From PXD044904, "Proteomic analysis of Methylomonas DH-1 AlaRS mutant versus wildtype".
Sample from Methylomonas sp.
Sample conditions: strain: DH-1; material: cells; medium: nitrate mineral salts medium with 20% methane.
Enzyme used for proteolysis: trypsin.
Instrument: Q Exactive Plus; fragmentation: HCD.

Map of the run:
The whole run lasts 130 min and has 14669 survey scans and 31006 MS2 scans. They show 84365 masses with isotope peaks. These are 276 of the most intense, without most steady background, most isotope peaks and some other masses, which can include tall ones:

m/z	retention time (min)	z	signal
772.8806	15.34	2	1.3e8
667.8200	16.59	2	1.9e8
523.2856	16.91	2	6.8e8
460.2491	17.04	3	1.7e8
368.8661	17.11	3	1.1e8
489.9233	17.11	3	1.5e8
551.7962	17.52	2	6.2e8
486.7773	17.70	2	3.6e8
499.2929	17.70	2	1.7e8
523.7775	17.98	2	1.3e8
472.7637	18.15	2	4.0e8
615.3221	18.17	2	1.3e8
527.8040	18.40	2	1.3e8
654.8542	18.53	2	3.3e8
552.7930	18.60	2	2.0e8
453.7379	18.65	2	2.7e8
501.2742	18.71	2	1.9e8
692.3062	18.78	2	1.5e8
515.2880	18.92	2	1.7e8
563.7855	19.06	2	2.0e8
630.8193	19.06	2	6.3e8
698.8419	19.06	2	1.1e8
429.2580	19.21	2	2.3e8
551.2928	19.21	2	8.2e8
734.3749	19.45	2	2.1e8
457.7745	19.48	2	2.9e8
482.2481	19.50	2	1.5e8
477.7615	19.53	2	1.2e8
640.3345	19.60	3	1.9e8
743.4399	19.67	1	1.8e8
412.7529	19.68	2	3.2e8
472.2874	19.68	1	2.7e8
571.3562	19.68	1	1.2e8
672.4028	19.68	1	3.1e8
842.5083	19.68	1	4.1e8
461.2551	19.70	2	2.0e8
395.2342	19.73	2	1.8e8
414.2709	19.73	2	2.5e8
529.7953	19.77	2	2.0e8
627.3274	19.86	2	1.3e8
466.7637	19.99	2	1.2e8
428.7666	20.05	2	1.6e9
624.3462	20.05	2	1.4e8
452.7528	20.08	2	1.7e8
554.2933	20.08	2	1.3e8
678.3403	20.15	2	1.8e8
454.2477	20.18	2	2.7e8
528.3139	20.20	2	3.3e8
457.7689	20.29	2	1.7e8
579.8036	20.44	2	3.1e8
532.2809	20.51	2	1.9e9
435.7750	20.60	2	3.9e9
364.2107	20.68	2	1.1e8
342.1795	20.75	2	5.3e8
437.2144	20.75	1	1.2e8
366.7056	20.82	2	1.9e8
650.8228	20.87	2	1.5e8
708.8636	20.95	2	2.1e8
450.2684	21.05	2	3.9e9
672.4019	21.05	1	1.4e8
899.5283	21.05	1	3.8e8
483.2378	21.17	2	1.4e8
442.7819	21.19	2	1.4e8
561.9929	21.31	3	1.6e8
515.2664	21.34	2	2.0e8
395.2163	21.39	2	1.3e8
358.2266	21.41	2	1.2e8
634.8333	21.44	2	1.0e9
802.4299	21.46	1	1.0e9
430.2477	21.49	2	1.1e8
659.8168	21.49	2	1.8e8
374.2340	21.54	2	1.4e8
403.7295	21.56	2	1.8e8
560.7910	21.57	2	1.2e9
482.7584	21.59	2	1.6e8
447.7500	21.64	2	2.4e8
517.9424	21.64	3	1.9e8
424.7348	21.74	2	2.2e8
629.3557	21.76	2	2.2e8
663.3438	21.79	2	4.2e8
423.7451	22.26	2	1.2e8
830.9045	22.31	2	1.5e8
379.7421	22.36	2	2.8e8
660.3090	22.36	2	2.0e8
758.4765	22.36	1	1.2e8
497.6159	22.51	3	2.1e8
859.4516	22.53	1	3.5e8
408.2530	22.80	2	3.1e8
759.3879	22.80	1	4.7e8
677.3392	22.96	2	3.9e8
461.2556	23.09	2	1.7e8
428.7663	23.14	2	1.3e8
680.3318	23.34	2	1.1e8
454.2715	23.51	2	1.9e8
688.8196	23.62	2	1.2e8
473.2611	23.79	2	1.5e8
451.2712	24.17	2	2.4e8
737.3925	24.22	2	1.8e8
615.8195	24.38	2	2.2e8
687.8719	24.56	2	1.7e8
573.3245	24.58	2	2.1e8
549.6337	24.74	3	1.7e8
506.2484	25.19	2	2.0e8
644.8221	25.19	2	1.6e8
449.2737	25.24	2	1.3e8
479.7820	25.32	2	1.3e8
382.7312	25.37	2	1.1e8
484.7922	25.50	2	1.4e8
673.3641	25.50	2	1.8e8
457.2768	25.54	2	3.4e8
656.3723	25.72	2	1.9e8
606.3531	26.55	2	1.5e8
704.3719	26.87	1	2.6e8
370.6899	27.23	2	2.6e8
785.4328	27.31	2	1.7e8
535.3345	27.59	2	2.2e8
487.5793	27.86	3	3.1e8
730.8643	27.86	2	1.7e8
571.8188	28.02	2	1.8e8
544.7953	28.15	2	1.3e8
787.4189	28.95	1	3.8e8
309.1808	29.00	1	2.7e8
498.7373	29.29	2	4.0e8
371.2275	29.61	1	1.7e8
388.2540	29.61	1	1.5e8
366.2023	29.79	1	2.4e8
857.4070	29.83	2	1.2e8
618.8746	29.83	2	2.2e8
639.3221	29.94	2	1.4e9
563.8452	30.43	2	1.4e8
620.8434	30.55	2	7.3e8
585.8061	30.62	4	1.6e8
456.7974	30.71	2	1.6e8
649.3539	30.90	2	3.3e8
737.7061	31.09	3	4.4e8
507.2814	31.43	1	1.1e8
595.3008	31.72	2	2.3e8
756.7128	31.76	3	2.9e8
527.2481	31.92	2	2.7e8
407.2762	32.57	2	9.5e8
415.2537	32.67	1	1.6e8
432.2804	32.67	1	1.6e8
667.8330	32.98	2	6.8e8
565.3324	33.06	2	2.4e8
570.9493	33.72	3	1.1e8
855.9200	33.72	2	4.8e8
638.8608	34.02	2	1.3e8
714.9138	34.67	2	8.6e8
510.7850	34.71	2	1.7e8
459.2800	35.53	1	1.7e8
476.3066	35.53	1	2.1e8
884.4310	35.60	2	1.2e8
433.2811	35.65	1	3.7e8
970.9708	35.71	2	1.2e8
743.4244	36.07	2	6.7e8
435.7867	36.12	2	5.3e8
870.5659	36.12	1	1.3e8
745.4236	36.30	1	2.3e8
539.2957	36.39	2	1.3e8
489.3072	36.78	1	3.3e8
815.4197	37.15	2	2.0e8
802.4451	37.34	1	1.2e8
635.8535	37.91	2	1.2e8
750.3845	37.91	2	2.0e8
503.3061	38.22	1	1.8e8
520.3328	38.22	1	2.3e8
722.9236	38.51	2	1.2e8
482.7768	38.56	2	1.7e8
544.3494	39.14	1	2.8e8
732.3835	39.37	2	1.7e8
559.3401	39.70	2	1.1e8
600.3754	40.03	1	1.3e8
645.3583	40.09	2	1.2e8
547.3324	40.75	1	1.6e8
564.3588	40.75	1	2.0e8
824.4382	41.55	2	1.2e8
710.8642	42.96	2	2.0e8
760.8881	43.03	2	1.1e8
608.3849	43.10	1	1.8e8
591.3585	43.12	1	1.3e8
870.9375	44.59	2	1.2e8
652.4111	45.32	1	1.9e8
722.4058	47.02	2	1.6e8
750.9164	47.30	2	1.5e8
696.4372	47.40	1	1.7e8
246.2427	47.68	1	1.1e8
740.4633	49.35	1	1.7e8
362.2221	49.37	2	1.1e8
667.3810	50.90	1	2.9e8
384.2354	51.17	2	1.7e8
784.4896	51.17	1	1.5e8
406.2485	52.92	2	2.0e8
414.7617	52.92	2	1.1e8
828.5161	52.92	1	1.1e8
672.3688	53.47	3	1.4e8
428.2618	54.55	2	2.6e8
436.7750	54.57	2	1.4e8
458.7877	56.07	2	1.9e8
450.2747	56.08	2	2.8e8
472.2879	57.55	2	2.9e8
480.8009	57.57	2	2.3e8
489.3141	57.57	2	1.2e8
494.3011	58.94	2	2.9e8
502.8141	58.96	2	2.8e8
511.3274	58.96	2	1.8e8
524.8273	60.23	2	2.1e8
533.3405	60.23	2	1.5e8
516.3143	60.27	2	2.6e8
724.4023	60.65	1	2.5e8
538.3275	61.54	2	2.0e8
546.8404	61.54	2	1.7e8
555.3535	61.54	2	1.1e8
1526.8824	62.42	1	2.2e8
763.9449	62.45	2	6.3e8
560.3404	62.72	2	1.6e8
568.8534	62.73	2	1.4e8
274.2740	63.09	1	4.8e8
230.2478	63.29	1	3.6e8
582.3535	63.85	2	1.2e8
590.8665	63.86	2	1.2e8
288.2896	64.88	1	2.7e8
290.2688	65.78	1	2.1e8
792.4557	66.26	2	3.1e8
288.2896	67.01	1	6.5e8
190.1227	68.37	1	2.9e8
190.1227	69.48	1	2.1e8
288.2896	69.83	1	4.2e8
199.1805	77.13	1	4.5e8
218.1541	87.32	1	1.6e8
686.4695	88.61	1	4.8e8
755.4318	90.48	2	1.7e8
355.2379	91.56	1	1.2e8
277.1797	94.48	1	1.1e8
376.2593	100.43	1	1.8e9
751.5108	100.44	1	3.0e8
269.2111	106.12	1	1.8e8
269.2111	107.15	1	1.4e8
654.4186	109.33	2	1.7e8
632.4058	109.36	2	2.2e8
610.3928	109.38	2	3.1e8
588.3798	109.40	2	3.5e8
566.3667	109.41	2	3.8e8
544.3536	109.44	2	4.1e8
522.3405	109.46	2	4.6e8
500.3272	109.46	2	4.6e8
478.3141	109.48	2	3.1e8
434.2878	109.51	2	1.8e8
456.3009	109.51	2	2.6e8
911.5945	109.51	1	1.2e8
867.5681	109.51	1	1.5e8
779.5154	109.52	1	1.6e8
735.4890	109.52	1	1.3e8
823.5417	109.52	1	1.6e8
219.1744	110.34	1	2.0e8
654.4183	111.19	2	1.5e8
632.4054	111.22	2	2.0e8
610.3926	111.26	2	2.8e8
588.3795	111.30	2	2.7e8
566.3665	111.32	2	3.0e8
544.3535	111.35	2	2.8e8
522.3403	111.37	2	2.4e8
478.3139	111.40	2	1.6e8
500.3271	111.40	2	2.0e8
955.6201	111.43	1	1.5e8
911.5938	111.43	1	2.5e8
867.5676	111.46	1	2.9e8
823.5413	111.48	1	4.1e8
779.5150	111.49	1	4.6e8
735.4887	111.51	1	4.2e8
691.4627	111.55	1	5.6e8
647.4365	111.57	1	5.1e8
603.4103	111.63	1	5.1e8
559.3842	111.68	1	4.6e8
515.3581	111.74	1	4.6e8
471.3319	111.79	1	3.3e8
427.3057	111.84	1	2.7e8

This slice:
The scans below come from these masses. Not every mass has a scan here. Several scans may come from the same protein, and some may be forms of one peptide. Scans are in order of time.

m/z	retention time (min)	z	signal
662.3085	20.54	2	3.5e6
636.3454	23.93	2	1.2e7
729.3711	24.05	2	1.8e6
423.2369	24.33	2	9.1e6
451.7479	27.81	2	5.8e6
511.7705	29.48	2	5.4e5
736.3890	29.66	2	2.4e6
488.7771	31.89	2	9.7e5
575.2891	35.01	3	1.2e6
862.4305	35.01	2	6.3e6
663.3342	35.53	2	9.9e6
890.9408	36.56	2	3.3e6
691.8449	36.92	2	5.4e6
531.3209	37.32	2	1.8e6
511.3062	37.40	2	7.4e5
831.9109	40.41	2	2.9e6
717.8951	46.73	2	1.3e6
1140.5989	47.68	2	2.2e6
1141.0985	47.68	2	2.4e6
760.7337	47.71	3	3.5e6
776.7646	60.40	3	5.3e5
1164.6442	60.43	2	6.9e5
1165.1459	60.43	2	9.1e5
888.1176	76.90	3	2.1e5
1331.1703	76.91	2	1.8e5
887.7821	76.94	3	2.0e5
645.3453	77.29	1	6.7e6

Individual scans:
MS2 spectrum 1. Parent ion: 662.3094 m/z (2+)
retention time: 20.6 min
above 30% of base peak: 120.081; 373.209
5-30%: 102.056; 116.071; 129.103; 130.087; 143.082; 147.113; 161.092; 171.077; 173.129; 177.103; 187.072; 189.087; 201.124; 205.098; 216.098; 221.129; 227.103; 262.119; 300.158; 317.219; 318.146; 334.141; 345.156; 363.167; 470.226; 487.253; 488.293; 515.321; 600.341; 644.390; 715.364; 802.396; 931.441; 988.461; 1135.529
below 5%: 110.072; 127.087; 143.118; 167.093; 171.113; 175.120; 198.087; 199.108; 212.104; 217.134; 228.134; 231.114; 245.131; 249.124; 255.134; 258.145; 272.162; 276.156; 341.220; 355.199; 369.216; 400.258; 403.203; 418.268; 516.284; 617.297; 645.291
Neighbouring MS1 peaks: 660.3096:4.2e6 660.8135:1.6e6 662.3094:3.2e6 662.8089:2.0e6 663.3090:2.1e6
Match: STFGESDLNPEK
Probability: 0.99
Next best: none close
Source protein: MxaL protein (A1356_03170, A0AA91D7P2, Methylomonas koyamae)
Labelled peaks: 147.113 -> y1 +K, 276.156 -> y2 +E, 373.209 -> y3 +P, 487.253 -> y4 +N, 600.341 -> y5 +L, 715.364 -> y6 +D, 802.396 -> y7 +S, 931.441 -> y8 +E, 988.461 -> y9 +G, 1135.529 -> y10 +F, 189.087 -> b2 +ST, 129.103 -> y1-H2O, 130.087 -> y1-NH3, 258.145 -> y2-H2O, 355.199 -> y3-H2O, 470.226 -> y4-NH3, 171.077 -> b2-H2O, 318.146 -> b3-H2O, 161.092 -> a2, 177.103 -> internal-FG-CO, 187.072 -> internal-GE, 199.108 -> internal-PE-CO, 205.098 -> internal-FG, 212.104 -> internal-NP, 221.129 -> internal-TF-CO, 227.103 -> internal-PE, 228.134 -> internal-LN, 231.114 -> internal-TF-H2O, 249.124 -> internal-TF, 334.141 -> internal-FGE, 102.056 -> imm. E, 120.081 -> imm. F

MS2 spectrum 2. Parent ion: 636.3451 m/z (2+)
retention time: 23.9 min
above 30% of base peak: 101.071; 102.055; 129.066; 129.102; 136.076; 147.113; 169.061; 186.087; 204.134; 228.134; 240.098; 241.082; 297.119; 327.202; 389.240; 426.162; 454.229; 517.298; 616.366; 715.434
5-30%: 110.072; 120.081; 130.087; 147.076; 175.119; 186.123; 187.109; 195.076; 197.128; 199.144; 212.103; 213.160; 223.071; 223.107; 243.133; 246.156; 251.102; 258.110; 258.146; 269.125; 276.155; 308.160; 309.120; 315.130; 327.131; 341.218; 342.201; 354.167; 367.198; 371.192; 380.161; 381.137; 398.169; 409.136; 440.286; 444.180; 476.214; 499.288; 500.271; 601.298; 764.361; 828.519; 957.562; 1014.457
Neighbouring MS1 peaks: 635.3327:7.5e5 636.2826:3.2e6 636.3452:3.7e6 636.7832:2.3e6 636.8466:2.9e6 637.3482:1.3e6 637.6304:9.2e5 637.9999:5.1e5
Match: EGQEIVVQIEK
Probability: 0.99
Next best: none close
Source protein: Ribonuclease E (rne, A0A291IP36, Methylomonas koyamae)
Labelled peaks: 147.113 -> y1 +K, 276.155 -> y2 +E, 389.240 -> y3 +I, 517.298 -> y4 +Q, 616.366 -> y5 +V, 715.434 -> y6 +V, 828.519 -> y7 +I, 957.562 -> y8 +E, 315.130 -> b3 +EGQ, 129.102 -> y1-H2O, 130.087 -> y1-NH3, 258.146 -> y2-H2O, 499.288 -> y4-H2O, 500.271 -> y4-NH3, 169.061 -> b2-H2O, 297.119 -> b3-H2O, 426.162 -> b4-H2O, 102.055 -> a1, 327.202 -> internal-VVQ, 341.218 -> internal-VQI, 342.201 -> internal-EIV, 371.192 -> internal-QEI, 440.286 -> internal-IVVQ, 101.071 -> imm. Q

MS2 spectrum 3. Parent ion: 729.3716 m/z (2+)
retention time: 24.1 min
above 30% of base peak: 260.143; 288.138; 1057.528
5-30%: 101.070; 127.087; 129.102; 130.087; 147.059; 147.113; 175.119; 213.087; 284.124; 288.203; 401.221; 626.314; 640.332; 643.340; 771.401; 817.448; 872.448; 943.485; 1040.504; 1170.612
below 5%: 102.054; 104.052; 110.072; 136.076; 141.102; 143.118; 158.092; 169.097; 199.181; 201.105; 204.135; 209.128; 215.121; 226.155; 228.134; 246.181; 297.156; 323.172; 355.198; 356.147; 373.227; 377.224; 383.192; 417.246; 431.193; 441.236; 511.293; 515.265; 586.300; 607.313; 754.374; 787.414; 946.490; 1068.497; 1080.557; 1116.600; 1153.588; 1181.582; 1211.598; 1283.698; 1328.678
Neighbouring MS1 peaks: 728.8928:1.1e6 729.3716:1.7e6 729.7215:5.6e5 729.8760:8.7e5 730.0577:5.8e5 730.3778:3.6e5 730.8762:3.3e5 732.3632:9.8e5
Match: [Carbamyl]-MLINATQPEELR
Probability: 0.85
Next best: none close
Source protein: Ribonuclease E (rne, A0A291IP36, Methylomonas koyamae)
Labelled peaks: 175.119 -> y1 +R, 288.203 -> y2 +L, 417.246 -> y3 +E, 643.340 -> y5 +PE, 771.401 -> y6 +Q, 872.448 -> y7 +T, 943.485 -> y8 +A, 1057.528 -> y9 +N, 1170.612 -> y10 +I, 1283.698 -> y11 +L, 288.138 -> b2 +[Carbamyl]-ML, 401.221 -> b3 +I, 515.265 -> b4 +N, 586.300 -> b5 +A, 158.092 -> y1-NH3, 626.314 -> y5-NH3, 754.374 -> y6-NH3, 1040.504 -> y9-NH3, 1153.588 -> y10-NH3, 147.059 -> a1, 260.143 -> a2, 373.227 -> a3, 228.134 -> internal-IN, 356.147 -> internal-PEE, 101.070 -> imm. Q, 102.054 -> imm. E, 104.052 -> imm. M

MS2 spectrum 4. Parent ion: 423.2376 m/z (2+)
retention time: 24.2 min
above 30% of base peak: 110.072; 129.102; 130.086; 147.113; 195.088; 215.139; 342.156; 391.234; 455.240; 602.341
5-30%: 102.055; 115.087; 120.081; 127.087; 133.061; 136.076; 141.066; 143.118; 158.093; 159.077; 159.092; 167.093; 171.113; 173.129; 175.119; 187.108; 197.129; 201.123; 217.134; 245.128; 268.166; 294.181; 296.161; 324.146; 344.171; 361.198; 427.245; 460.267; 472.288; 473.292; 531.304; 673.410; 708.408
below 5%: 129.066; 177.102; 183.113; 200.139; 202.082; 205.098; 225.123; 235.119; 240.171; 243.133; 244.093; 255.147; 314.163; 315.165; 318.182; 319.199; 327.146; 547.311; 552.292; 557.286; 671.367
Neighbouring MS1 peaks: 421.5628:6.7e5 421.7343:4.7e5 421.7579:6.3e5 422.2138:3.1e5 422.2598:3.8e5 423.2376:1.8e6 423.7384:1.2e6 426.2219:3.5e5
Match: HGFLPFK
Probability: 0.99
Next best: none close
Source protein: Ribonuclease E (rne, A0A291IP36, Methylomonas koyamae)
Labelled peaks: 147.113 -> y1 +K, 294.181 -> y2 +F, 391.234 -> y3 +P, 708.408 -> y6 +GFL, 195.088 -> b2 +HG, 342.156 -> b3 +F, 455.240 -> b4 +L, 552.292 -> b5 +P, 129.102 -> y1-H2O, 130.086 -> y1-NH3, 324.146 -> b3-H2O, 167.093 -> a2, 314.163 -> a3, 427.245 -> a4, 177.102 -> internal-GF-CO, 205.098 -> internal-GF, 217.134 -> internal-PF-CO, 245.128 -> internal-PF, 318.182 -> internal-GFL, 110.072 -> imm. H, 120.081 -> imm. F

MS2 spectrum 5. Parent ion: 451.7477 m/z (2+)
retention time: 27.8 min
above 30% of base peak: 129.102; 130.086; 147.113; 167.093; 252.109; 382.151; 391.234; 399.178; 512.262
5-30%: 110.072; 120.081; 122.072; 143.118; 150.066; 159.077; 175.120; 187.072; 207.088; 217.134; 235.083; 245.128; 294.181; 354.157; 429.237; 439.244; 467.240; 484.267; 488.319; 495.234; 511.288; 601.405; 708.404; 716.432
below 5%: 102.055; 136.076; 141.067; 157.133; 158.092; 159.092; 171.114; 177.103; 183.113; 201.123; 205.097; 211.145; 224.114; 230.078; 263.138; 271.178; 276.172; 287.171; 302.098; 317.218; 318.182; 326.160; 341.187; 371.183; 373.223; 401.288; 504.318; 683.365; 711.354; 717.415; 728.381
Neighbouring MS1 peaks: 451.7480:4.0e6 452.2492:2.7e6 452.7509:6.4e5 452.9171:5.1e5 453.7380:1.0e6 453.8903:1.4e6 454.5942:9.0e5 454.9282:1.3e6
Compared with scan 4, this peptide measures about 57.02 Da heavier. Recurring here: that scan's y1, y2, y3 and y6. Shifted by that mass: that scan's b2 to 252.109, b3 to 399.178, b4 to 512.262.
Match: [Carbamidomethyl]-HGFLPFK
Probability: 0.80
Next best: H[Carbamidomethyl]GFLPFK, probability 0.10
Source protein: Ribonuclease E (rne, A0A291IP36, Methylomonas koyamae)
Labelled peaks (top candidate): 147.113 -> y1 +K, 294.181 -> y2 +F, 391.234 -> y3 +P, 504.318 -> y4 +L, 708.404 -> y6 +GF, 252.109 -> b2 +[Carbamidomethyl]-HG, 399.178 -> b3 +F, 512.262 -> b4 +L, 129.102 -> y1-H2O, 130.086 -> y1-NH3, 276.172 -> y2-H2O, 373.223 -> y3-H2O, 167.093 -> a1, 224.114 -> a2, 371.183 -> a3, 484.267 -> a4, 177.103 -> internal-GF-CO, 205.097 -> internal-GF, 211.145 -> internal-LP, 217.134 -> internal-PF-CO, 245.128 -> internal-PF, 318.182 -> internal-GFL, 110.072 -> imm. H, 120.081 -> imm. F

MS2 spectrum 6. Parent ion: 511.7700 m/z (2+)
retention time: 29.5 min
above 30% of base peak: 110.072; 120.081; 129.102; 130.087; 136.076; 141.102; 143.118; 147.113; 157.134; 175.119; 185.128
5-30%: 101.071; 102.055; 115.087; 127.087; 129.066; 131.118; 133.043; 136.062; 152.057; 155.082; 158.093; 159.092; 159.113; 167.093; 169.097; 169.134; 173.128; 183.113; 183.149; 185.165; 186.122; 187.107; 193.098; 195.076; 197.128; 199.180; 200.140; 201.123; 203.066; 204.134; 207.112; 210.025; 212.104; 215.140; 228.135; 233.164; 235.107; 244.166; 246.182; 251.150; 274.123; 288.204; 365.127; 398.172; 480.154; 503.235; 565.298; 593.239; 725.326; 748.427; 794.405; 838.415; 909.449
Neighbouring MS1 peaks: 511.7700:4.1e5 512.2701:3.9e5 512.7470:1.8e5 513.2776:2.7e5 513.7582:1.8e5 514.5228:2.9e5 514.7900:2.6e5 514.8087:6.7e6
Match: IALC[Carbamidomethyl]GFDVK
Probability: 0.99
Next best: none close
Source protein: ABC transporter ATP-binding protein (A1356_18095, A0A291IIC4, Methylomonas koyamae)
Labelled peaks: 147.113 -> y1 +K, 246.182 -> y2 +V, 565.298 -> y5 +GFD, 725.326 -> y6 +C[Carbamidomethyl], 838.415 -> y7 +L, 909.449 -> y8 +A, 185.128 -> b2 +IA, 129.102 -> y1-H2O, 130.087 -> y1-NH3, 157.134 -> a2, 365.127 -> internal-C[Carbamidomethyl]GF, 480.154 -> internal-C[Carbamidomethyl]GFD, 120.081 -> imm. F, 133.043 -> imm. C(cam)

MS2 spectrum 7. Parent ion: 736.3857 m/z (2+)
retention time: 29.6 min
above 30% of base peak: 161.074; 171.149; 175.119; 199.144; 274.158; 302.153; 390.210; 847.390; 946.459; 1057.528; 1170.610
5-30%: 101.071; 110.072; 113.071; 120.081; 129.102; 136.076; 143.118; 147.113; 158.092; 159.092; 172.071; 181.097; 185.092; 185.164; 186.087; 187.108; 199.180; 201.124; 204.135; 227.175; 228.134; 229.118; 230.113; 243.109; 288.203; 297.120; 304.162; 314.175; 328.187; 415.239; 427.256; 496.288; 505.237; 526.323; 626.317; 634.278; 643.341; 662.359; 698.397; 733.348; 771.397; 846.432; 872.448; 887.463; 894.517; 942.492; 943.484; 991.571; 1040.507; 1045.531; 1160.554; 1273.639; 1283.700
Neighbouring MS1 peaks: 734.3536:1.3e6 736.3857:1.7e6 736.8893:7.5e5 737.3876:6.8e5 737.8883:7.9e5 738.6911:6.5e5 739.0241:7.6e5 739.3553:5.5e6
Against scan 3, this peptide measures about 14.03 Da heavier. Shared peaks include scan 3's y2, y5, y6, y7, y8, y9, y10 and y11. Shifted by that mass: that scan's b3 to 415.239.
Match: [Carbamidomethyl]-MLINATQPEELR
Probability: 0.80
Next best: M[Carbamidomethyl]LINATQPEELR, probability 0.10
Source protein: Ribonuclease E (rne, A0A291IP36, Methylomonas koyamae)
Labelled peaks (top candidate): 175.119 -> y1 +R, 288.203 -> y2 +L, 643.341 -> y5 +PEE, 771.397 -> y6 +Q, 872.448 -> y7 +T, 943.484 -> y8 +A, 1057.528 -> y9 +N, 1170.610 -> y10 +I, 1283.700 -> y11 +L, 302.153 -> b2 +[Carbamidomethyl]-ML, 415.239 -> b3 +I, 158.092 -> y1-NH3, 626.317 -> y5-NH3, 1040.507 -> y9-NH3, 161.074 -> a1, 274.158 -> a2, 186.087 -> internal-NA, 199.180 -> internal-LI-CO, 227.175 -> internal-LI, 228.134 -> internal-IN, 230.113 -> internal-TQ, 101.071 -> imm. Q

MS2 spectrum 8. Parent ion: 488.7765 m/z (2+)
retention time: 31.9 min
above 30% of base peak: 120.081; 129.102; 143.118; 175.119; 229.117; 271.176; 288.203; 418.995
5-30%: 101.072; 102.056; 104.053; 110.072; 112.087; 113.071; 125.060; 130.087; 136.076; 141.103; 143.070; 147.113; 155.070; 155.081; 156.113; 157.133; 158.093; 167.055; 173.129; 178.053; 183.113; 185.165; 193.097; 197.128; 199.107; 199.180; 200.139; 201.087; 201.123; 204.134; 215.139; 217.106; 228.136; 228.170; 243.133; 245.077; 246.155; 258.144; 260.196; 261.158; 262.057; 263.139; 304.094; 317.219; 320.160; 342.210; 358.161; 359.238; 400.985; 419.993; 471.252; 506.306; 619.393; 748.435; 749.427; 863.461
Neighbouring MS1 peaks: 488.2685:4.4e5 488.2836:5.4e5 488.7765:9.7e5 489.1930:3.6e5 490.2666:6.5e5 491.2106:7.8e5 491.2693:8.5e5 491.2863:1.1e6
Match: LDELFLAR
Probability: 0.99
Next best: none close
Source protein: Pyridine nucleotide-disulfide oxidoreductase (A1356_13515, A0A291INS8, Methylomonas koyamae)
Labelled peaks: 175.119 -> y1 +R, 246.155 -> y2 +A, 359.238 -> y3 +L, 506.306 -> y4 +F, 619.393 -> y5 +L, 748.435 -> y6 +E, 863.461 -> y7 +D, 229.117 -> b2 +LD, 358.161 -> b3 +E, 471.252 -> b4 +L, 158.093 -> y1-NH3, 342.210 -> y3-NH3, 201.123 -> a2, 102.056 -> imm. E, 112.087 -> imm. R-NH3, 120.081 -> imm. F

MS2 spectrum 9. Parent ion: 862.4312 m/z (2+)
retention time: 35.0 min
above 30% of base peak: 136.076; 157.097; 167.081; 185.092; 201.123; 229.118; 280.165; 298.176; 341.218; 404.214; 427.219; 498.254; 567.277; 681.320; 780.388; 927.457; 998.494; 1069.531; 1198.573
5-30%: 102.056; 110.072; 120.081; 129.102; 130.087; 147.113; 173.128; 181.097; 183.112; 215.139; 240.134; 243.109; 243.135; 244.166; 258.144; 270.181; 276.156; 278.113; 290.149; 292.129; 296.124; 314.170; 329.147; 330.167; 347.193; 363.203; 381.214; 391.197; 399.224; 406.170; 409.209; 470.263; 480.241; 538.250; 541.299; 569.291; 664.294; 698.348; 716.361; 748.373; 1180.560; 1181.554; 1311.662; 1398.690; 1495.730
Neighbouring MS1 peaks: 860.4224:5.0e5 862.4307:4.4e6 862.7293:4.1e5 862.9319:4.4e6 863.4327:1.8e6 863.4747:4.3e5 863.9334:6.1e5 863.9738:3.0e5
Match: VEPSLEAAFVNYGAEK
Probability: 0.99
Next best: none close
Source protein: Ribonuclease E (rne, A0A291IP36, Methylomonas koyamae)
Labelled peaks: 147.113 -> y1 +K, 276.156 -> y2 +E, 347.193 -> y3 +A, 404.214 -> y4 +G, 567.277 -> y5 +Y, 681.320 -> y6 +N, 780.388 -> y7 +V, 927.457 -> y8 +F, 998.494 -> y9 +A, 1069.531 -> y10 +A, 1198.573 -> y11 +E, 1311.662 -> y12 +L, 1398.690 -> y13 +S, 1495.730 -> y14 +P, 748.373 -> y14^2+, 229.118 -> b2 +VE, 129.102 -> y1-H2O, 130.087 -> y1-NH3, 258.144 -> y2-H2O, 330.167 -> y3-NH3, 664.294 -> y6-NH3, 1180.560 -> y11-H2O, 1181.554 -> y11-NH3, 201.123 -> a2, 298.176 -> a3, 157.097 -> internal-PS-CO, 167.081 -> internal-PS-H2O, 185.092 -> internal-PS, 215.139 -> internal-LE-CO, 243.135 -> internal-LE, 278.113 -> internal-NY, 290.149 -> internal-AAF, 292.129 -> internal-YGA, 314.170 -> internal-LEA, 406.170 -> internal-NYGA, 427.219 -> internal-EPSL, 498.254 -> internal-PSLEA, 569.291 -> internal-PSLEAA, 102.056 -> imm. E, 120.081 -> imm. F, 136.076 -> imm. Y

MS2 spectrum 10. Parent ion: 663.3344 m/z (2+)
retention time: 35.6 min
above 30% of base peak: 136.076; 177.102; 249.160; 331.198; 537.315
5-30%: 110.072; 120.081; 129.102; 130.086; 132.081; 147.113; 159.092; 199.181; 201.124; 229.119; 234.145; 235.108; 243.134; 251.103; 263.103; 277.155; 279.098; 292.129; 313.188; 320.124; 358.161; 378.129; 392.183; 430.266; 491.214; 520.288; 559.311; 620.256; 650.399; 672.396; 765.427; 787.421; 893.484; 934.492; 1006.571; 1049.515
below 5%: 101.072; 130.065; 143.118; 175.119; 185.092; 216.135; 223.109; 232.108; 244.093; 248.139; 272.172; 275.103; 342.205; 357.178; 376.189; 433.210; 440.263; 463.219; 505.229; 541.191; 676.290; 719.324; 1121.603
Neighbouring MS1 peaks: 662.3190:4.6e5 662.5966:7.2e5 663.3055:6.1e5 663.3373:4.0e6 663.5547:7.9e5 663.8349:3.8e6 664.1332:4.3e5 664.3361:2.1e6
Match: LYDFDIEVPSK
Probability: 0.99
Next best: none close
Source protein: Ribonuclease E (rne, A0A291IP36, Methylomonas koyamae)
Labelled peaks: 147.113 -> y1 +K, 234.145 -> y2 +S, 331.198 -> y3 +P, 430.266 -> y4 +V, 559.311 -> y5 +E, 672.396 -> y6 +I, 787.421 -> y7 +D, 934.492 -> y8 +F, 1049.515 -> y9 +D, 277.155 -> b2 +LY, 392.183 -> b3 +D, 129.102 -> y1-H2O, 130.086 -> y1-NH3, 216.135 -> y2-H2O, 313.188 -> y3-H2O, 249.160 -> a2, 185.092 -> internal-PS, 201.124 -> internal-DI-CO, 229.119 -> internal-DI, 235.108 -> internal-DF-CO, 243.134 -> internal-IE, 251.103 -> internal-YD-CO, 263.103 -> internal-DF, 279.098 -> internal-YD, 342.205 -> internal-IEV, 358.161 -> internal-DIE, 376.189 -> internal-FDI, 378.129 -> internal-DFD, 491.214 -> internal-DFDI, 505.229 -> internal-FDIE, 541.191 -> internal-YDFD, 120.081 -> imm. F, 136.076 -> imm. Y

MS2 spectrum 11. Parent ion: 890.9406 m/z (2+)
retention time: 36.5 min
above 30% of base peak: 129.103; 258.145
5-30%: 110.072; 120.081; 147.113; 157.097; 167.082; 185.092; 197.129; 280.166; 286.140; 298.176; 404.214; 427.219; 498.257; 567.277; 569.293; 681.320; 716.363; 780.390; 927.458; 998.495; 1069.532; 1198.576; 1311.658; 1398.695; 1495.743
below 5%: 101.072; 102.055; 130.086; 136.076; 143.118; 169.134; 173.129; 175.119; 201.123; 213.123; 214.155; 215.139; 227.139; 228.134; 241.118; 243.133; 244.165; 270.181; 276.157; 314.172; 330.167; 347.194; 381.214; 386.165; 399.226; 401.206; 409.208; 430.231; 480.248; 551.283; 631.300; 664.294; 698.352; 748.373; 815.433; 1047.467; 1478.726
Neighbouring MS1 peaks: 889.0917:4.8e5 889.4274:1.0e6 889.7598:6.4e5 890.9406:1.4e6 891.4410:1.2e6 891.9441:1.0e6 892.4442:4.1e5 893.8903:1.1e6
Relative to scan 9, this peptide measures about 57.02 Da heavier. The peaks in common include scan 9's y8, y9, y10, y11, y12, y13, y14 and y14^2+. Shifted by that mass: scan 9's b2 to 286.140.
Match: [Carbamidomethyl]-VEPSLEAAFVNYGAEK
Probability: 0.85
Next best: none close
Source protein: Ribonuclease E (rne, A0A291IP36, Methylomonas koyamae)
Labelled peaks: 147.113 -> y1 +K, 276.157 -> y2 +E, 347.194 -> y3 +A, 404.214 -> y4 +G, 567.277 -> y5 +Y, 681.320 -> y6 +N, 780.390 -> y7 +V, 927.458 -> y8 +F, 998.495 -> y9 +A, 1069.532 -> y10 +A, 1198.576 -> y11 +E, 1311.658 -> y12 +L, 1398.695 -> y13 +S, 1495.743 -> y14 +P, 748.373 -> y14^2+, 157.097 -> b1 +[Carbamidomethyl]-V, 286.140 -> b2 +E, 130.086 -> y1-NH3, 330.167 -> y3-NH3, 664.294 -> y6-NH3, 1478.726 -> y14-NH3, 129.103 -> a1, 258.145 -> a2, 167.082 -> internal-PS-H2O, 173.129 -> internal-SL-CO, 185.092 -> internal-PS, 201.123 -> internal-SL, 215.139 -> internal-LE-CO, 243.133 -> internal-LE, 280.166 -> internal-PSL-H2O, 298.176 -> internal-PSL, 314.172 -> internal-LEA, 401.206 -> internal-SLEA, 427.219 -> internal-EPSL, 498.257 -> internal-PSLEA, 569.293 -> internal-PSLEAA, 102.055 -> imm. E, 120.081 -> imm. F, 136.076 -> imm. Y

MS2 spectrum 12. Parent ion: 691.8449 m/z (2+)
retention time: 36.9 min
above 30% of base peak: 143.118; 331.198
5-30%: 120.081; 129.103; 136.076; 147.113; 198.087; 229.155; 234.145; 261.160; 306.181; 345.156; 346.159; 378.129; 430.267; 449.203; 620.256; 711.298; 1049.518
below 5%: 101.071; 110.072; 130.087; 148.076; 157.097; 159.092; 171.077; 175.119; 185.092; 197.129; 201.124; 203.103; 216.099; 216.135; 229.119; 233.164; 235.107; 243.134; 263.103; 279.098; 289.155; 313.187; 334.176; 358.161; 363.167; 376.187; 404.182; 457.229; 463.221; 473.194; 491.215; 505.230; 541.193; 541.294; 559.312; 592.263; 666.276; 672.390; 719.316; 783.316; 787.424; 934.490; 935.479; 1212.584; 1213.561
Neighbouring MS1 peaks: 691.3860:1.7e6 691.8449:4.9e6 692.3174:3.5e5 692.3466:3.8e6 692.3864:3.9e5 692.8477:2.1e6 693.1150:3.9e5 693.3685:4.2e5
Compared with scan 10, the neutral mass is about 57.02 Da heavier. The peaks in common include that scan's y2, y3, y4, y5, y6, y7, y8 and y9. Moved by the same mass: that scan's b2 to 334.176, b3 to 449.203.
Match: [Carbamidomethyl]-LYDFDIEVPSK
Probability: 0.90
Next best: none close
Source protein: Ribonuclease E (rne, A0A291IP36, Methylomonas koyamae)
Labelled peaks: 147.113 -> y1 +K, 234.145 -> y2 +S, 331.198 -> y3 +P, 430.267 -> y4 +V, 559.312 -> y5 +E, 672.390 -> y6 +I, 787.424 -> y7 +D, 934.490 -> y8 +F, 1049.518 -> y9 +D, 1212.584 -> y10 +Y, 334.176 -> b2 +[Carbamidomethyl]-LY, 449.203 -> b3 +D, 711.298 -> b5 +FD, 129.103 -> y1-H2O, 130.087 -> y1-NH3, 216.135 -> y2-H2O, 313.187 -> y3-H2O, 541.294 -> y5-H2O, 143.118 -> a1, 306.181 -> a2, 157.097 -> internal-PS-CO, 185.092 -> internal-PS, 197.129 -> internal-VP, 201.124 -> internal-DI-CO, 229.119 -> internal-DI, 235.107 -> internal-DF-CO, 243.134 -> internal-IE, 263.103 -> internal-DF, 279.098 -> internal-YD, 358.161 -> internal-DIE, 376.187 -> internal-FDI, 378.129 -> internal-DFD, 457.229 -> internal-DIEV, 491.215 -> internal-DFDI, 505.230 -> internal-FDIE, 541.193 -> internal-YDFD, 120.081 -> imm. F, 136.076 -> imm. Y

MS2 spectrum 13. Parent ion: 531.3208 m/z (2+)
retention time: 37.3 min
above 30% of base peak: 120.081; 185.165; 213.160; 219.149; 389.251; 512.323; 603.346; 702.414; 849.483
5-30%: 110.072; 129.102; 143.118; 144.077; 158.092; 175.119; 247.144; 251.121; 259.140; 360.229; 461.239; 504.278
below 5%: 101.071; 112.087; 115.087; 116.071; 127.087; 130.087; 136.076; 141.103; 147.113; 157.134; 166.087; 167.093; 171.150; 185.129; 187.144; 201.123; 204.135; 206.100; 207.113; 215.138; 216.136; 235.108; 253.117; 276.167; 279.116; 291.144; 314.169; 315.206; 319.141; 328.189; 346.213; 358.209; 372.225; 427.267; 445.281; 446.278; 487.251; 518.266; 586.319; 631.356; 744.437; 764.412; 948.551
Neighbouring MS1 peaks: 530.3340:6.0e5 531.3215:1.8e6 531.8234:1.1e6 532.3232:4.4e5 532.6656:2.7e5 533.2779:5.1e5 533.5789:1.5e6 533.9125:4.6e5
Match: LVFVVDITR
Probability: 0.99
Next best: none close
Source protein: MxaL protein (A1356_03170, A0AA91D7P2, Methylomonas koyamae)
Labelled peaks: 175.119 -> y1 +R, 276.167 -> y2 +T, 389.251 -> y3 +I, 504.278 -> y4 +D, 603.346 -> y5 +V, 702.414 -> y6 +V, 849.483 -> y7 +F, 948.551 -> y8 +V, 213.160 -> b2 +LV, 360.229 -> b3 +F, 158.092 -> y1-NH3, 259.140 -> y2-NH3, 372.225 -> y3-NH3, 487.251 -> y4-NH3, 586.319 -> y5-NH3, 185.165 -> a2, 187.144 -> internal-IT-CO, 215.138 -> internal-IT, 219.149 -> internal-VF-CO, 247.144 -> internal-VF, 314.169 -> internal-VVD, 328.189 -> internal-VDI, 346.213 -> internal-VFV, 445.281 -> internal-VFVV, 461.239 -> internal-FVVD, 112.087 -> imm. R-NH3, 120.081 -> imm. F

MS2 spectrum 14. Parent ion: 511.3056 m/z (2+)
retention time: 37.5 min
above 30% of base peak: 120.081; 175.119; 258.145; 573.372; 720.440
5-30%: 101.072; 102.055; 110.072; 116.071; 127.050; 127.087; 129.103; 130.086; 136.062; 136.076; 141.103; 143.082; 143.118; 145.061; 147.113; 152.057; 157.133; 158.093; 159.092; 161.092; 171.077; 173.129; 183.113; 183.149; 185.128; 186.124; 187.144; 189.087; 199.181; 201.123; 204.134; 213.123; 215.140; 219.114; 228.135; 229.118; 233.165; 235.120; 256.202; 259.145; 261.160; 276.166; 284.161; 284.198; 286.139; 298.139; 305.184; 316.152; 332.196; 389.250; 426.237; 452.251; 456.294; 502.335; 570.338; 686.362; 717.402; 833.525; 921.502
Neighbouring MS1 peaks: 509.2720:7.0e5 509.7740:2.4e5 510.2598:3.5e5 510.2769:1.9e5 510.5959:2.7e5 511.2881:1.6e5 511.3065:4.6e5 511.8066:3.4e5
Match: STLFALITR
Probability: 0.99
Next best: none close
Source protein: ABC transporter ATP-binding protein (A1356_18095, A0A291IIC4, Methylomonas koyamae)
Labelled peaks: 175.119 -> y1 +R, 276.166 -> y2 +T, 389.250 -> y3 +I, 502.335 -> y4 +L, 573.372 -> y5 +A, 720.440 -> y6 +F, 833.525 -> y7 +L, 189.087 -> b2 +ST, 158.093 -> y1-NH3, 171.077 -> b2-H2O, 284.161 -> b3-H2O, 161.092 -> a2, 157.133 -> internal-AL-CO, 185.128 -> internal-AL, 187.144 -> internal-TL-CO, 215.140 -> internal-TL, 219.114 -> internal-FA, 233.165 -> internal-LF-CO, 261.160 -> internal-LF, 332.196 -> internal-LFA, 120.081 -> imm. F

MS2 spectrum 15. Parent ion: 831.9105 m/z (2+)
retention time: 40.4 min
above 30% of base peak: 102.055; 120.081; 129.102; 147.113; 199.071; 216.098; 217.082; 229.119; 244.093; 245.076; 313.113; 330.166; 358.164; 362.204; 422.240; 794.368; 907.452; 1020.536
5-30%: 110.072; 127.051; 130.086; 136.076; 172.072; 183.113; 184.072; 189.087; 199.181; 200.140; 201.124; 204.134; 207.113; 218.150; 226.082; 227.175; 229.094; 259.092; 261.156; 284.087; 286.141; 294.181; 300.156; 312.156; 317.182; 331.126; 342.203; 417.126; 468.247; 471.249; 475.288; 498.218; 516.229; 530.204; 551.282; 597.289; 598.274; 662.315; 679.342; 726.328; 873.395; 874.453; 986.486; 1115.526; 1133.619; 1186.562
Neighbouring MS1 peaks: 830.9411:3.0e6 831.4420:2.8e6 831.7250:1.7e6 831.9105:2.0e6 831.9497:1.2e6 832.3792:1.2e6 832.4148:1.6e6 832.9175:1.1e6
Match: GDIDEILIDQEGAFK
Probability: 0.99
Next best: none close
Source protein: Ribonuclease E (rne, A0A291IP36, Methylomonas koyamae)
Labelled peaks: 147.113 -> y1 +K, 294.181 -> y2 +F, 422.240 -> y4 +GA, 551.282 -> y5 +E, 679.342 -> y6 +Q, 794.368 -> y7 +D, 907.452 -> y8 +I, 1020.536 -> y9 +L, 1133.619 -> y10 +I, 286.141 -> b3 +GDI, 530.204 -> b5 +DE, 129.102 -> y1-H2O, 130.086 -> y1-NH3, 662.315 -> y6-NH3, 342.203 -> internal-LID, 358.164 -> internal-IDE, 471.249 -> internal-IDEI, 102.055 -> imm. E, 120.081 -> imm. F

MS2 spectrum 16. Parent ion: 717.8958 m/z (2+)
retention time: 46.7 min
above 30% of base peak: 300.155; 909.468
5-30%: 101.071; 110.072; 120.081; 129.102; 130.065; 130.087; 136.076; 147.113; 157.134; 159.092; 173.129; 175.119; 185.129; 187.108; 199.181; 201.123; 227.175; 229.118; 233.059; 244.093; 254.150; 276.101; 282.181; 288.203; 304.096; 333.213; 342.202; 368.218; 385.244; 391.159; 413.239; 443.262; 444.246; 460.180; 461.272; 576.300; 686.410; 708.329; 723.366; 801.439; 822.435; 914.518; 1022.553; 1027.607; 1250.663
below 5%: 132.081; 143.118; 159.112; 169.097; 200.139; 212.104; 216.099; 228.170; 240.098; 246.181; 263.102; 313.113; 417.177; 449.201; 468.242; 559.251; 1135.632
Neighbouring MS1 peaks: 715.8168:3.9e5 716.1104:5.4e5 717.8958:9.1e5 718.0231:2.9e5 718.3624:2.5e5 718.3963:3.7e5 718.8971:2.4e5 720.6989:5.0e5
Match: LADLLSVFDQSVK
Probability: 0.99
Next best: none close
Source protein: Pyridine nucleotide-disulfide oxidoreductase (A1356_13515, A0A291INS8, Methylomonas koyamae)
Labelled peaks: 147.113 -> y1 +K, 246.181 -> y2 +V, 333.213 -> y3 +S, 461.272 -> y4 +Q, 576.300 -> y5 +D, 723.366 -> y6 +F, 822.435 -> y7 +V, 909.468 -> y8 +S, 1022.553 -> y9 +L, 1135.632 -> y10 +L, 1250.663 -> y11 +D, 185.129 -> b2 +LA, 300.155 -> b3 +D, 413.239 -> b4 +L, 129.102 -> y1-H2O, 130.087 -> y1-NH3, 228.170 -> y2-H2O, 443.262 -> y4-H2O, 444.246 -> y4-NH3, 157.134 -> a2, 385.244 -> a4, 159.112 -> internal-SV-CO, 169.097 -> internal-SV-H2O, 173.129 -> internal-LS-CO, 187.108 -> internal-SV, 199.181 -> internal-LL-CO, 201.123 -> internal-LS, 216.099 -> internal-QS, 227.175 -> internal-LL, 229.118 -> internal-DL, 244.093 -> internal-DQ, 263.102 -> internal-FD, 342.202 -> internal-DLL, 391.159 -> internal-FDQ, 449.201 -> internal-SVFD, 101.071 -> imm. Q, 120.081 -> imm. F

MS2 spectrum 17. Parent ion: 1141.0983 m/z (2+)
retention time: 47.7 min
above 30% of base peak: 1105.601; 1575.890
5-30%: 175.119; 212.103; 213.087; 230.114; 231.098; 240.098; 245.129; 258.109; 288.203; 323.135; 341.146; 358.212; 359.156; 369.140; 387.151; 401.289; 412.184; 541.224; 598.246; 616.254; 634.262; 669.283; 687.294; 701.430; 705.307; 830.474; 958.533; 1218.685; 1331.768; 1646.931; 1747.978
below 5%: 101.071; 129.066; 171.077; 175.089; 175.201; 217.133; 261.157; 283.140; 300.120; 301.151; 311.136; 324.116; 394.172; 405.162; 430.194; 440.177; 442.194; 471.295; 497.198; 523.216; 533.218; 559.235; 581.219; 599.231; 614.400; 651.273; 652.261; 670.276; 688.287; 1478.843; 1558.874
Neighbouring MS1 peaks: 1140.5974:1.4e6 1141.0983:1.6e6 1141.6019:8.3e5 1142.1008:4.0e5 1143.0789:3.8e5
Match: SSTEQTAPFLIFQESNVIIR selected as M+1
Probability: 0.99
Next best: none close
Source protein: Ribonuclease E (rne, A0A291IP36, Methylomonas koyamae)
Labelled peaks: 175.119 -> y1 +R, 288.203 -> y2 +I, 401.289 -> y3 +I, 614.400 -> y5 +NV, 701.430 -> y6 +S, 830.474 -> y7 +E, 958.533 -> y8 +Q, 1105.601 -> y9 +F, 1218.685 -> y10 +I, 1331.768 -> y11 +L, 1478.843 -> y12 +F, 1575.890 -> y13 +P, 1646.931 -> y14 +A, 1747.978 -> y15 +T, 405.162 -> b4, 533.218 -> b5 +Q, 705.307 -> b7 +TA, 1558.874 -> y13-NH3, 258.109 -> b3-H2O, 387.151 -> b4-H2O, 616.254 -> b6-H2O, 687.294 -> b7-H2O, 212.103 -> internal-QT-H2O, 213.087 -> internal-TE-H2O, 217.133 -> internal-PF-CO, 230.114 -> internal-QT, 231.098 -> internal-TE, 245.129 -> internal-PF, 283.140 -> internal-QTA-H2O, 301.151 -> internal-QTA, 341.146 -> internal-TEQ-H2O, 358.212 -> internal-PFL, 359.156 -> internal-TEQ, 430.194 -> internal-EQTA, 471.295 -> internal-PFLI, 101.071 -> imm. Q

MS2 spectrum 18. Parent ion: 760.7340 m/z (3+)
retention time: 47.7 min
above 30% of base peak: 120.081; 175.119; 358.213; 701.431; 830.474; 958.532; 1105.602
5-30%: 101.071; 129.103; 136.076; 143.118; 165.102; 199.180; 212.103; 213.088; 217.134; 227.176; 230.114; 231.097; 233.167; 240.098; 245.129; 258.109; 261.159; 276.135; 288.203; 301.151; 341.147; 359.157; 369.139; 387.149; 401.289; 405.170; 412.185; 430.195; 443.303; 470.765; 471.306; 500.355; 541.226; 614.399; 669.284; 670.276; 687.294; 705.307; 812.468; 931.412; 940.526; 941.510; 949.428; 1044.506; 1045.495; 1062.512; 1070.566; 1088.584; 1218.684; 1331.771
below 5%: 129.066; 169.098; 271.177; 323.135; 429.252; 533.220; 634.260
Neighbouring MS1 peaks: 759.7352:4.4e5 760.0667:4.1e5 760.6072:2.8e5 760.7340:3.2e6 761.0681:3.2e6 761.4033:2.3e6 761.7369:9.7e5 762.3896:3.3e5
Match: SSTEQTAPFLIFQESNVIIR
Probability: 0.99
Next best: none close
Source protein: Ribonuclease E (rne, A0A291IP36, Methylomonas koyamae)
Labelled peaks: 175.119 -> y1 +R, 288.203 -> y2 +I, 401.289 -> y3 +I, 500.355 -> y4 +V, 614.399 -> y5 +N, 701.431 -> y6 +S, 830.474 -> y7 +E, 958.532 -> y8 +Q, 1105.602 -> y9 +F, 1218.684 -> y10 +I, 1331.771 -> y11 +L, 533.220 -> b5, 705.307 -> b7 +TA, 949.428 -> b9 +PF, 1062.512 -> b10 +L, 271.177 -> y2-NH3, 812.468 -> y7-H2O, 940.526 -> y8-H2O, 941.510 -> y8-NH3, 470.765 -> y8-H2O^2+, 1088.584 -> y9-NH3, 258.109 -> b3-H2O, 387.149 -> b4-H2O, 687.294 -> b7-H2O, 931.412 -> b9-H2O, 1044.506 -> b10-H2O, 169.098 -> internal-AP, 199.180 -> internal-LI-CO, 212.103 -> internal-QT-H2O, 213.088 -> internal-TE-H2O, 217.134 -> internal-PF-CO, 227.176 -> internal-LI, 230.114 -> internal-QT, 231.097 -> internal-TE, 233.167 -> internal-FL-CO, 245.129 -> internal-PF, 261.159 -> internal-FL, 276.135 -> internal-FQ, 301.151 -> internal-QTA, 341.147 -> internal-TEQ-H2O, 358.213 -> internal-PFL, 359.157 -> internal-TEQ, 429.252 -> internal-APFL, 430.195 -> internal-EQTA, 101.071 -> imm. Q, 120.081 -> imm. F

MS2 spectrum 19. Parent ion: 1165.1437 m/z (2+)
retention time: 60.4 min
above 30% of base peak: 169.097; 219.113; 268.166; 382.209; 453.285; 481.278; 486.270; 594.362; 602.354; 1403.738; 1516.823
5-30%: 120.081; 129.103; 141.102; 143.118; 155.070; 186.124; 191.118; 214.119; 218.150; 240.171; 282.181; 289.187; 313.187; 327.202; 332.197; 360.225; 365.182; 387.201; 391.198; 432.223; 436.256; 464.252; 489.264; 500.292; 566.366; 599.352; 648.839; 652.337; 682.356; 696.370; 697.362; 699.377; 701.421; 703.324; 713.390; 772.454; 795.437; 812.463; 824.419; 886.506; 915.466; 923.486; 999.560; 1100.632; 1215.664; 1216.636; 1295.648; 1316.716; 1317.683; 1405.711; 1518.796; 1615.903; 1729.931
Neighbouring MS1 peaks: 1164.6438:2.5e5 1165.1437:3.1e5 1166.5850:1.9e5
Match: FALPAVNVISTDTINAVLEAAAK selected as M+1
Probability: 0.99
Next best: none close
Source protein: Fructose-bisphosphate aldolase (A1356_07765, A0A177N1F5, Methylomonas koyamae)
Labelled peaks: 218.150 -> y2 +AK, 289.187 -> y3 +A, 360.225 -> y4 +A, 489.264 -> y5 +E, 602.354 -> y6 +L, 701.421 -> y7 +V, 772.454 -> y8 +A, 886.506 -> y9 +N, 1100.632 -> y11 +TI, 1215.664 -> y12 +D, 1316.716 -> y13 +T, 1403.738 -> y14 +S, 1516.823 -> y15 +I, 1615.903 -> y16 +V, 1729.931 -> y17 +N, 219.113 -> b2 +FA, 332.197 -> b3 +L, 500.292 -> b5 +PA, 599.352 -> b6 +V, 713.390 -> b7 +N, 812.463 -> b8 +V, 129.103 -> y1-H2O, 696.370 -> b7-NH3, 795.437 -> b8-NH3, 191.118 -> a2, 141.102 -> internal-PA-CO, 169.097 -> internal-PA, 186.124 -> internal-VN-CO, 214.119 -> internal-VN, 268.166 -> internal-PAV, 282.181 -> internal-ALP, 313.187 -> internal-VNV, 327.202 -> internal-NVI, 382.209 -> internal-PAVN, 481.278 -> internal-PAVNV, 594.362 -> internal-PAVNVI, 120.081 -> imm. F

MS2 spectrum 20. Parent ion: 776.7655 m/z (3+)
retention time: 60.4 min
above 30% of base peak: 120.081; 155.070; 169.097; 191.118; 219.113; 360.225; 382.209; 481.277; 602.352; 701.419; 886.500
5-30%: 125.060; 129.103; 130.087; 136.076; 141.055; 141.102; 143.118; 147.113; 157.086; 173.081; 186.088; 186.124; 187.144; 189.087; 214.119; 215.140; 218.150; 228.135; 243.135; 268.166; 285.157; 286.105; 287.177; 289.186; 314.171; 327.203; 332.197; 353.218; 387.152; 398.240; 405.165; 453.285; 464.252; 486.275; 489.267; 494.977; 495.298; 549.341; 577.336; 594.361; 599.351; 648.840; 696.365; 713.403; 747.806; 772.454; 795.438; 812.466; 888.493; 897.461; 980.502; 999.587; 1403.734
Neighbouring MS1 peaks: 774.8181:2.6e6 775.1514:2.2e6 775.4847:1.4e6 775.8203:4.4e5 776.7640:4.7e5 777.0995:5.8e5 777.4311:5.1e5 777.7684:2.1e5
Match: FALPAVNVISTDTINAVLEAAAK
Probability: 0.99
Next best: none close
Source protein: Fructose-bisphosphate aldolase (A1356_07765, A0A177N1F5, Methylomonas koyamae)
Labelled peaks: 147.113 -> y1 +K, 218.150 -> y2 +A, 289.186 -> y3 +A, 360.225 -> y4 +A, 489.267 -> y5 +E, 602.352 -> y6 +L, 701.419 -> y7 +V, 772.454 -> y8 +A, 886.500 -> y9 +N, 999.587 -> y10 +I, 1403.734 -> y14, 219.113 -> b2 +FA, 332.197 -> b3 +L, 599.351 -> b6 +PAV, 713.403 -> b7 +N, 812.466 -> b8 +V, 129.103 -> y1-H2O, 130.087 -> y1-NH3, 696.365 -> b7-NH3, 795.438 -> b8-NH3, 191.118 -> a2, 141.102 -> internal-PA-CO, 169.097 -> internal-PA, 186.088 -> internal-NA, 186.124 -> internal-VN-CO, 187.144 -> internal-TI-CO, 189.087 -> internal-ST, 214.119 -> internal-VN, 215.140 -> internal-TI, 228.135 -> internal-IN, 243.135 -> internal-LE, 268.166 -> internal-PAV, 285.157 -> internal-AVN, 314.171 -> internal-LEA, 327.203 -> internal-NVI, 353.218 -> internal-ALPA, 382.209 -> internal-PAVN, 398.240 -> internal-INAV, 405.165 -> internal-STDT, 481.277 -> internal-PAVNV, 594.361 -> internal-PAVNVI, 120.081 -> imm. F

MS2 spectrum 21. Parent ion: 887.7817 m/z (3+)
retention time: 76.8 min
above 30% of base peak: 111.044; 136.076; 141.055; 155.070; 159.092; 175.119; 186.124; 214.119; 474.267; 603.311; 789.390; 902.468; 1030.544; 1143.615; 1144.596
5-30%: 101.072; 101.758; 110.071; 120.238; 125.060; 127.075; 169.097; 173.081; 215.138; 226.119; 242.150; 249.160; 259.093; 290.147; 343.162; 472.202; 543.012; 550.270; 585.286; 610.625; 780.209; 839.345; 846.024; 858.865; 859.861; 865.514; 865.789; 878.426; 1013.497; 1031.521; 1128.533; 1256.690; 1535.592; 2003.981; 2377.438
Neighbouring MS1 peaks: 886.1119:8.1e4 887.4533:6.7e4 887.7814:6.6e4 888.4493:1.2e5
Match: NVEELQWDLNYLLQLWEAIDR selected as M+1
Probability: 0.85
Next best: NVEELQWDLN[Deamidated]YLLQLWEAIDR, probability 0.10; NVEELQ[Deamidated]WDLNYLLQLWEAIDR, probability 0.05
Source protein: Ribonuclease E (rne, A0A291IP36, Methylomonas koyamae)
Labelled peaks (top candidate): 175.119 -> y1 +R, 290.147 -> y2 +D, 474.267 -> y4 +AI, 603.311 -> y5 +E, 789.390 -> y6 +W, 902.468 -> y7 +L, 1030.544 -> y8 +Q, 1143.615 -> y9 +L, 1256.690 -> y10 +L, 214.119 -> b2 +NV, 343.162 -> b3 +E, 472.202 -> b4 +E, 585.286 -> b5 +L, 1013.497 -> y8-NH3, 186.124 -> a2, 242.150 -> internal-LQ, 259.093 -> internal-EE, 101.072 -> imm. Q, 136.076 -> imm. Y, 159.092 -> imm. W

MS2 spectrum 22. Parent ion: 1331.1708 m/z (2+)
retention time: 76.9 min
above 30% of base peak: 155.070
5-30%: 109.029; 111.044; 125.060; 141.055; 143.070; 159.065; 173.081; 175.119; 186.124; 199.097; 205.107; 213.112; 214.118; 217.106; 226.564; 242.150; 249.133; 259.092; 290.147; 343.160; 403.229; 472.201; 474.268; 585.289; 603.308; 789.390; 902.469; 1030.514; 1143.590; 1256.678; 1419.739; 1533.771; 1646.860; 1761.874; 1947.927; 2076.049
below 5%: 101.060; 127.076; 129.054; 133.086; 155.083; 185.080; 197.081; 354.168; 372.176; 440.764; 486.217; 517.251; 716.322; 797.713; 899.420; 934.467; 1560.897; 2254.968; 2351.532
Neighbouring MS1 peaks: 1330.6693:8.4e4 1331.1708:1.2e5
Match: NVEELQWDLNYLLQLWEAIDR selected as M+1
Probability: 0.99
Next best: none close
Source protein: Ribonuclease E (rne, A0A291IP36, Methylomonas koyamae)
Labelled peaks: 175.119 -> y1 +R, 290.147 -> y2 +D, 403.229 -> y3 +I, 474.268 -> y4 +A, 603.308 -> y5 +E, 789.390 -> y6 +W, 902.469 -> y7 +L, 1030.514 -> y8 +Q, 1256.678 -> y10 +LL, 1419.739 -> y11 +Y, 1646.860 -> y13 +LN, 2076.049 -> y16 +QWD, 214.118 -> b2 +NV, 343.160 -> b3 +E, 472.201 -> b4 +E, 585.289 -> b5 +L, 899.420 -> b7 +QW, 186.124 -> a2, 354.168 -> internal-EEL-H2O, 372.176 -> internal-EEL

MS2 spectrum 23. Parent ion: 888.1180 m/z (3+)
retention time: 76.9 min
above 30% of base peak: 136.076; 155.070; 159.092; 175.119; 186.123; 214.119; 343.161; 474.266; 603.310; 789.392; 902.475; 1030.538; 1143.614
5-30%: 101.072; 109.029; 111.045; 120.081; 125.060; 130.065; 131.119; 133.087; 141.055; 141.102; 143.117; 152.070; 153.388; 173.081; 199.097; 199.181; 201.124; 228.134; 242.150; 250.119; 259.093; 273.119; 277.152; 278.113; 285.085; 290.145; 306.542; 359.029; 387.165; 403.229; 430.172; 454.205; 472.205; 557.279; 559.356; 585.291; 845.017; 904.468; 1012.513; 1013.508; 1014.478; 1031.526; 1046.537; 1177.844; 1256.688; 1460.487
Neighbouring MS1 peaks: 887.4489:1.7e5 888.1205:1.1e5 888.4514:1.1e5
Match: NVEELQWDLNYLLQLWEAIDR selected as M+2
Probability: 0.98
Next best: none close
Source protein: Ribonuclease E (rne, A0A291IP36, Methylomonas koyamae)
Labelled peaks: 175.119 -> y1 +R, 290.145 -> y2 +D, 403.229 -> y3 +I, 474.266 -> y4 +A, 603.310 -> y5 +E, 789.392 -> y6 +W, 902.475 -> y7 +L, 1030.538 -> y8 +Q, 1143.614 -> y9 +L, 1256.688 -> y10 +L, 214.119 -> b2 +NV, 343.161 -> b3 +E, 472.205 -> b4 +E, 585.291 -> b5 +L, 273.119 -> y2-NH3, 1012.513 -> y8-H2O, 1013.508 -> y8-NH3, 186.123 -> a2, 228.134 -> internal-LN, 242.150 -> internal-LQ, 250.119 -> internal-NY-CO, 259.093 -> internal-EE, 278.113 -> internal-NY, 387.165 -> internal-WEA, 430.172 -> internal-QWD, 101.072 -> imm. Q, 136.076 -> imm. Y, 159.092 -> imm. W

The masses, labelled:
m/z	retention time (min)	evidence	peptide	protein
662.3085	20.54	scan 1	STFGESDLNPEK	MxaL protein (A0AA91D7P2)
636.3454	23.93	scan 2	EGQEIVVQIEK	rne
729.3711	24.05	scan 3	[Carbamyl]-MLINATQPEELR	rne
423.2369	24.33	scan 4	HGFLPFK	rne
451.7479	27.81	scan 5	[Carbamidomethyl]-HGFLPFK (site uncertain)	rne
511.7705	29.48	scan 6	IALC[Carbamidomethyl]GFDVK	ABC transporter ATP-binding protein (A0A291IIC4)
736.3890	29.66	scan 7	[Carbamidomethyl]-MLINATQPEELR (site uncertain)	rne
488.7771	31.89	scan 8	LDELFLAR	Pyridine nucleotide-disulfide oxidoreductase (A0A291INS8)
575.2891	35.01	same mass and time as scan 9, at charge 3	VEPSLEAAFVNYGAEK	rne
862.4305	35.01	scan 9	VEPSLEAAFVNYGAEK	rne
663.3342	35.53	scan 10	LYDFDIEVPSK	rne
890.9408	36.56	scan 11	[Carbamidomethyl]-VEPSLEAAFVNYGAEK	rne
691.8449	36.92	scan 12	[Carbamidomethyl]-LYDFDIEVPSK	rne
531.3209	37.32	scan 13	LVFVVDITR	MxaL protein (A0AA91D7P2)
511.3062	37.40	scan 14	STLFALITR	ABC transporter ATP-binding protein (A0A291IIC4)
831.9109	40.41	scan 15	GDIDEILIDQEGAFK	rne
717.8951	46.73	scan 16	LADLLSVFDQSVK	Pyridine nucleotide-disulfide oxidoreductase (A0A291INS8)
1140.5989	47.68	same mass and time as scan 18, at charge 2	SSTEQTAPFLIFQESNVIIR	rne
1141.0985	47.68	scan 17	SSTEQTAPFLIFQESNVIIR selected as M+1	rne
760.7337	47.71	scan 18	SSTEQTAPFLIFQESNVIIR	rne
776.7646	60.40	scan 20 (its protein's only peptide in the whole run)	FALPAVNVISTDTINAVLEAAAK	Fructose-bisphosphate aldolase (A0A177N1F5) (rests on one peptide)
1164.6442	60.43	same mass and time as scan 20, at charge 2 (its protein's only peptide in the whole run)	FALPAVNVISTDTINAVLEAAAK	Fructose-bisphosphate aldolase (A0A177N1F5) (rests on one peptide)
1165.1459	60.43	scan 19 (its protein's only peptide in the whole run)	FALPAVNVISTDTINAVLEAAAK selected as M+1	Fructose-bisphosphate aldolase (A0A177N1F5) (rests on one peptide)
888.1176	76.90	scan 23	NVEELQWDLNYLLQLWEAIDR selected as M+2	rne
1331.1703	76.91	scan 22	NVEELQWDLNYLLQLWEAIDR selected as M+1	rne
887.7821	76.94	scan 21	NVEELQWDLNYLLQLWEAIDR selected as M+1	rne
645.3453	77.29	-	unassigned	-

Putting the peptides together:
- Scans 1 and 13: 2 peptides of MxaL protein (A1356_03170, A0AA91D7P2, Methylomonas koyamae). These scans cover residues 37-45 and 209-220 of its 308 residues.
- Scans 2, 3, 4, 5, 7, 9, 10, 11, 12, 15, 17, 18, 21, 22 and 23: 8 peptides of Ribonuclease E (rne, A0A291IP36, Methylomonas koyamae). These scans cover residues 4-15, 24-34, 49-71, 95-105, 175-215 and 223-237 of its 735 residues.
- Scans 6 and 14: 2 peptides of ABC transporter ATP-binding protein (A1356_18095, A0A291IIC4, Methylomonas koyamae). These scans cover residues 44-52 and 61-69 of its 247 residues.
- Scans 8 and 16: 2 peptides of Pyridine nucleotide-disulfide oxidoreductase (A1356_13515, A0A291INS8, Methylomonas koyamae). These scans cover residues 31-43 and 872-879 of its 1199 residues.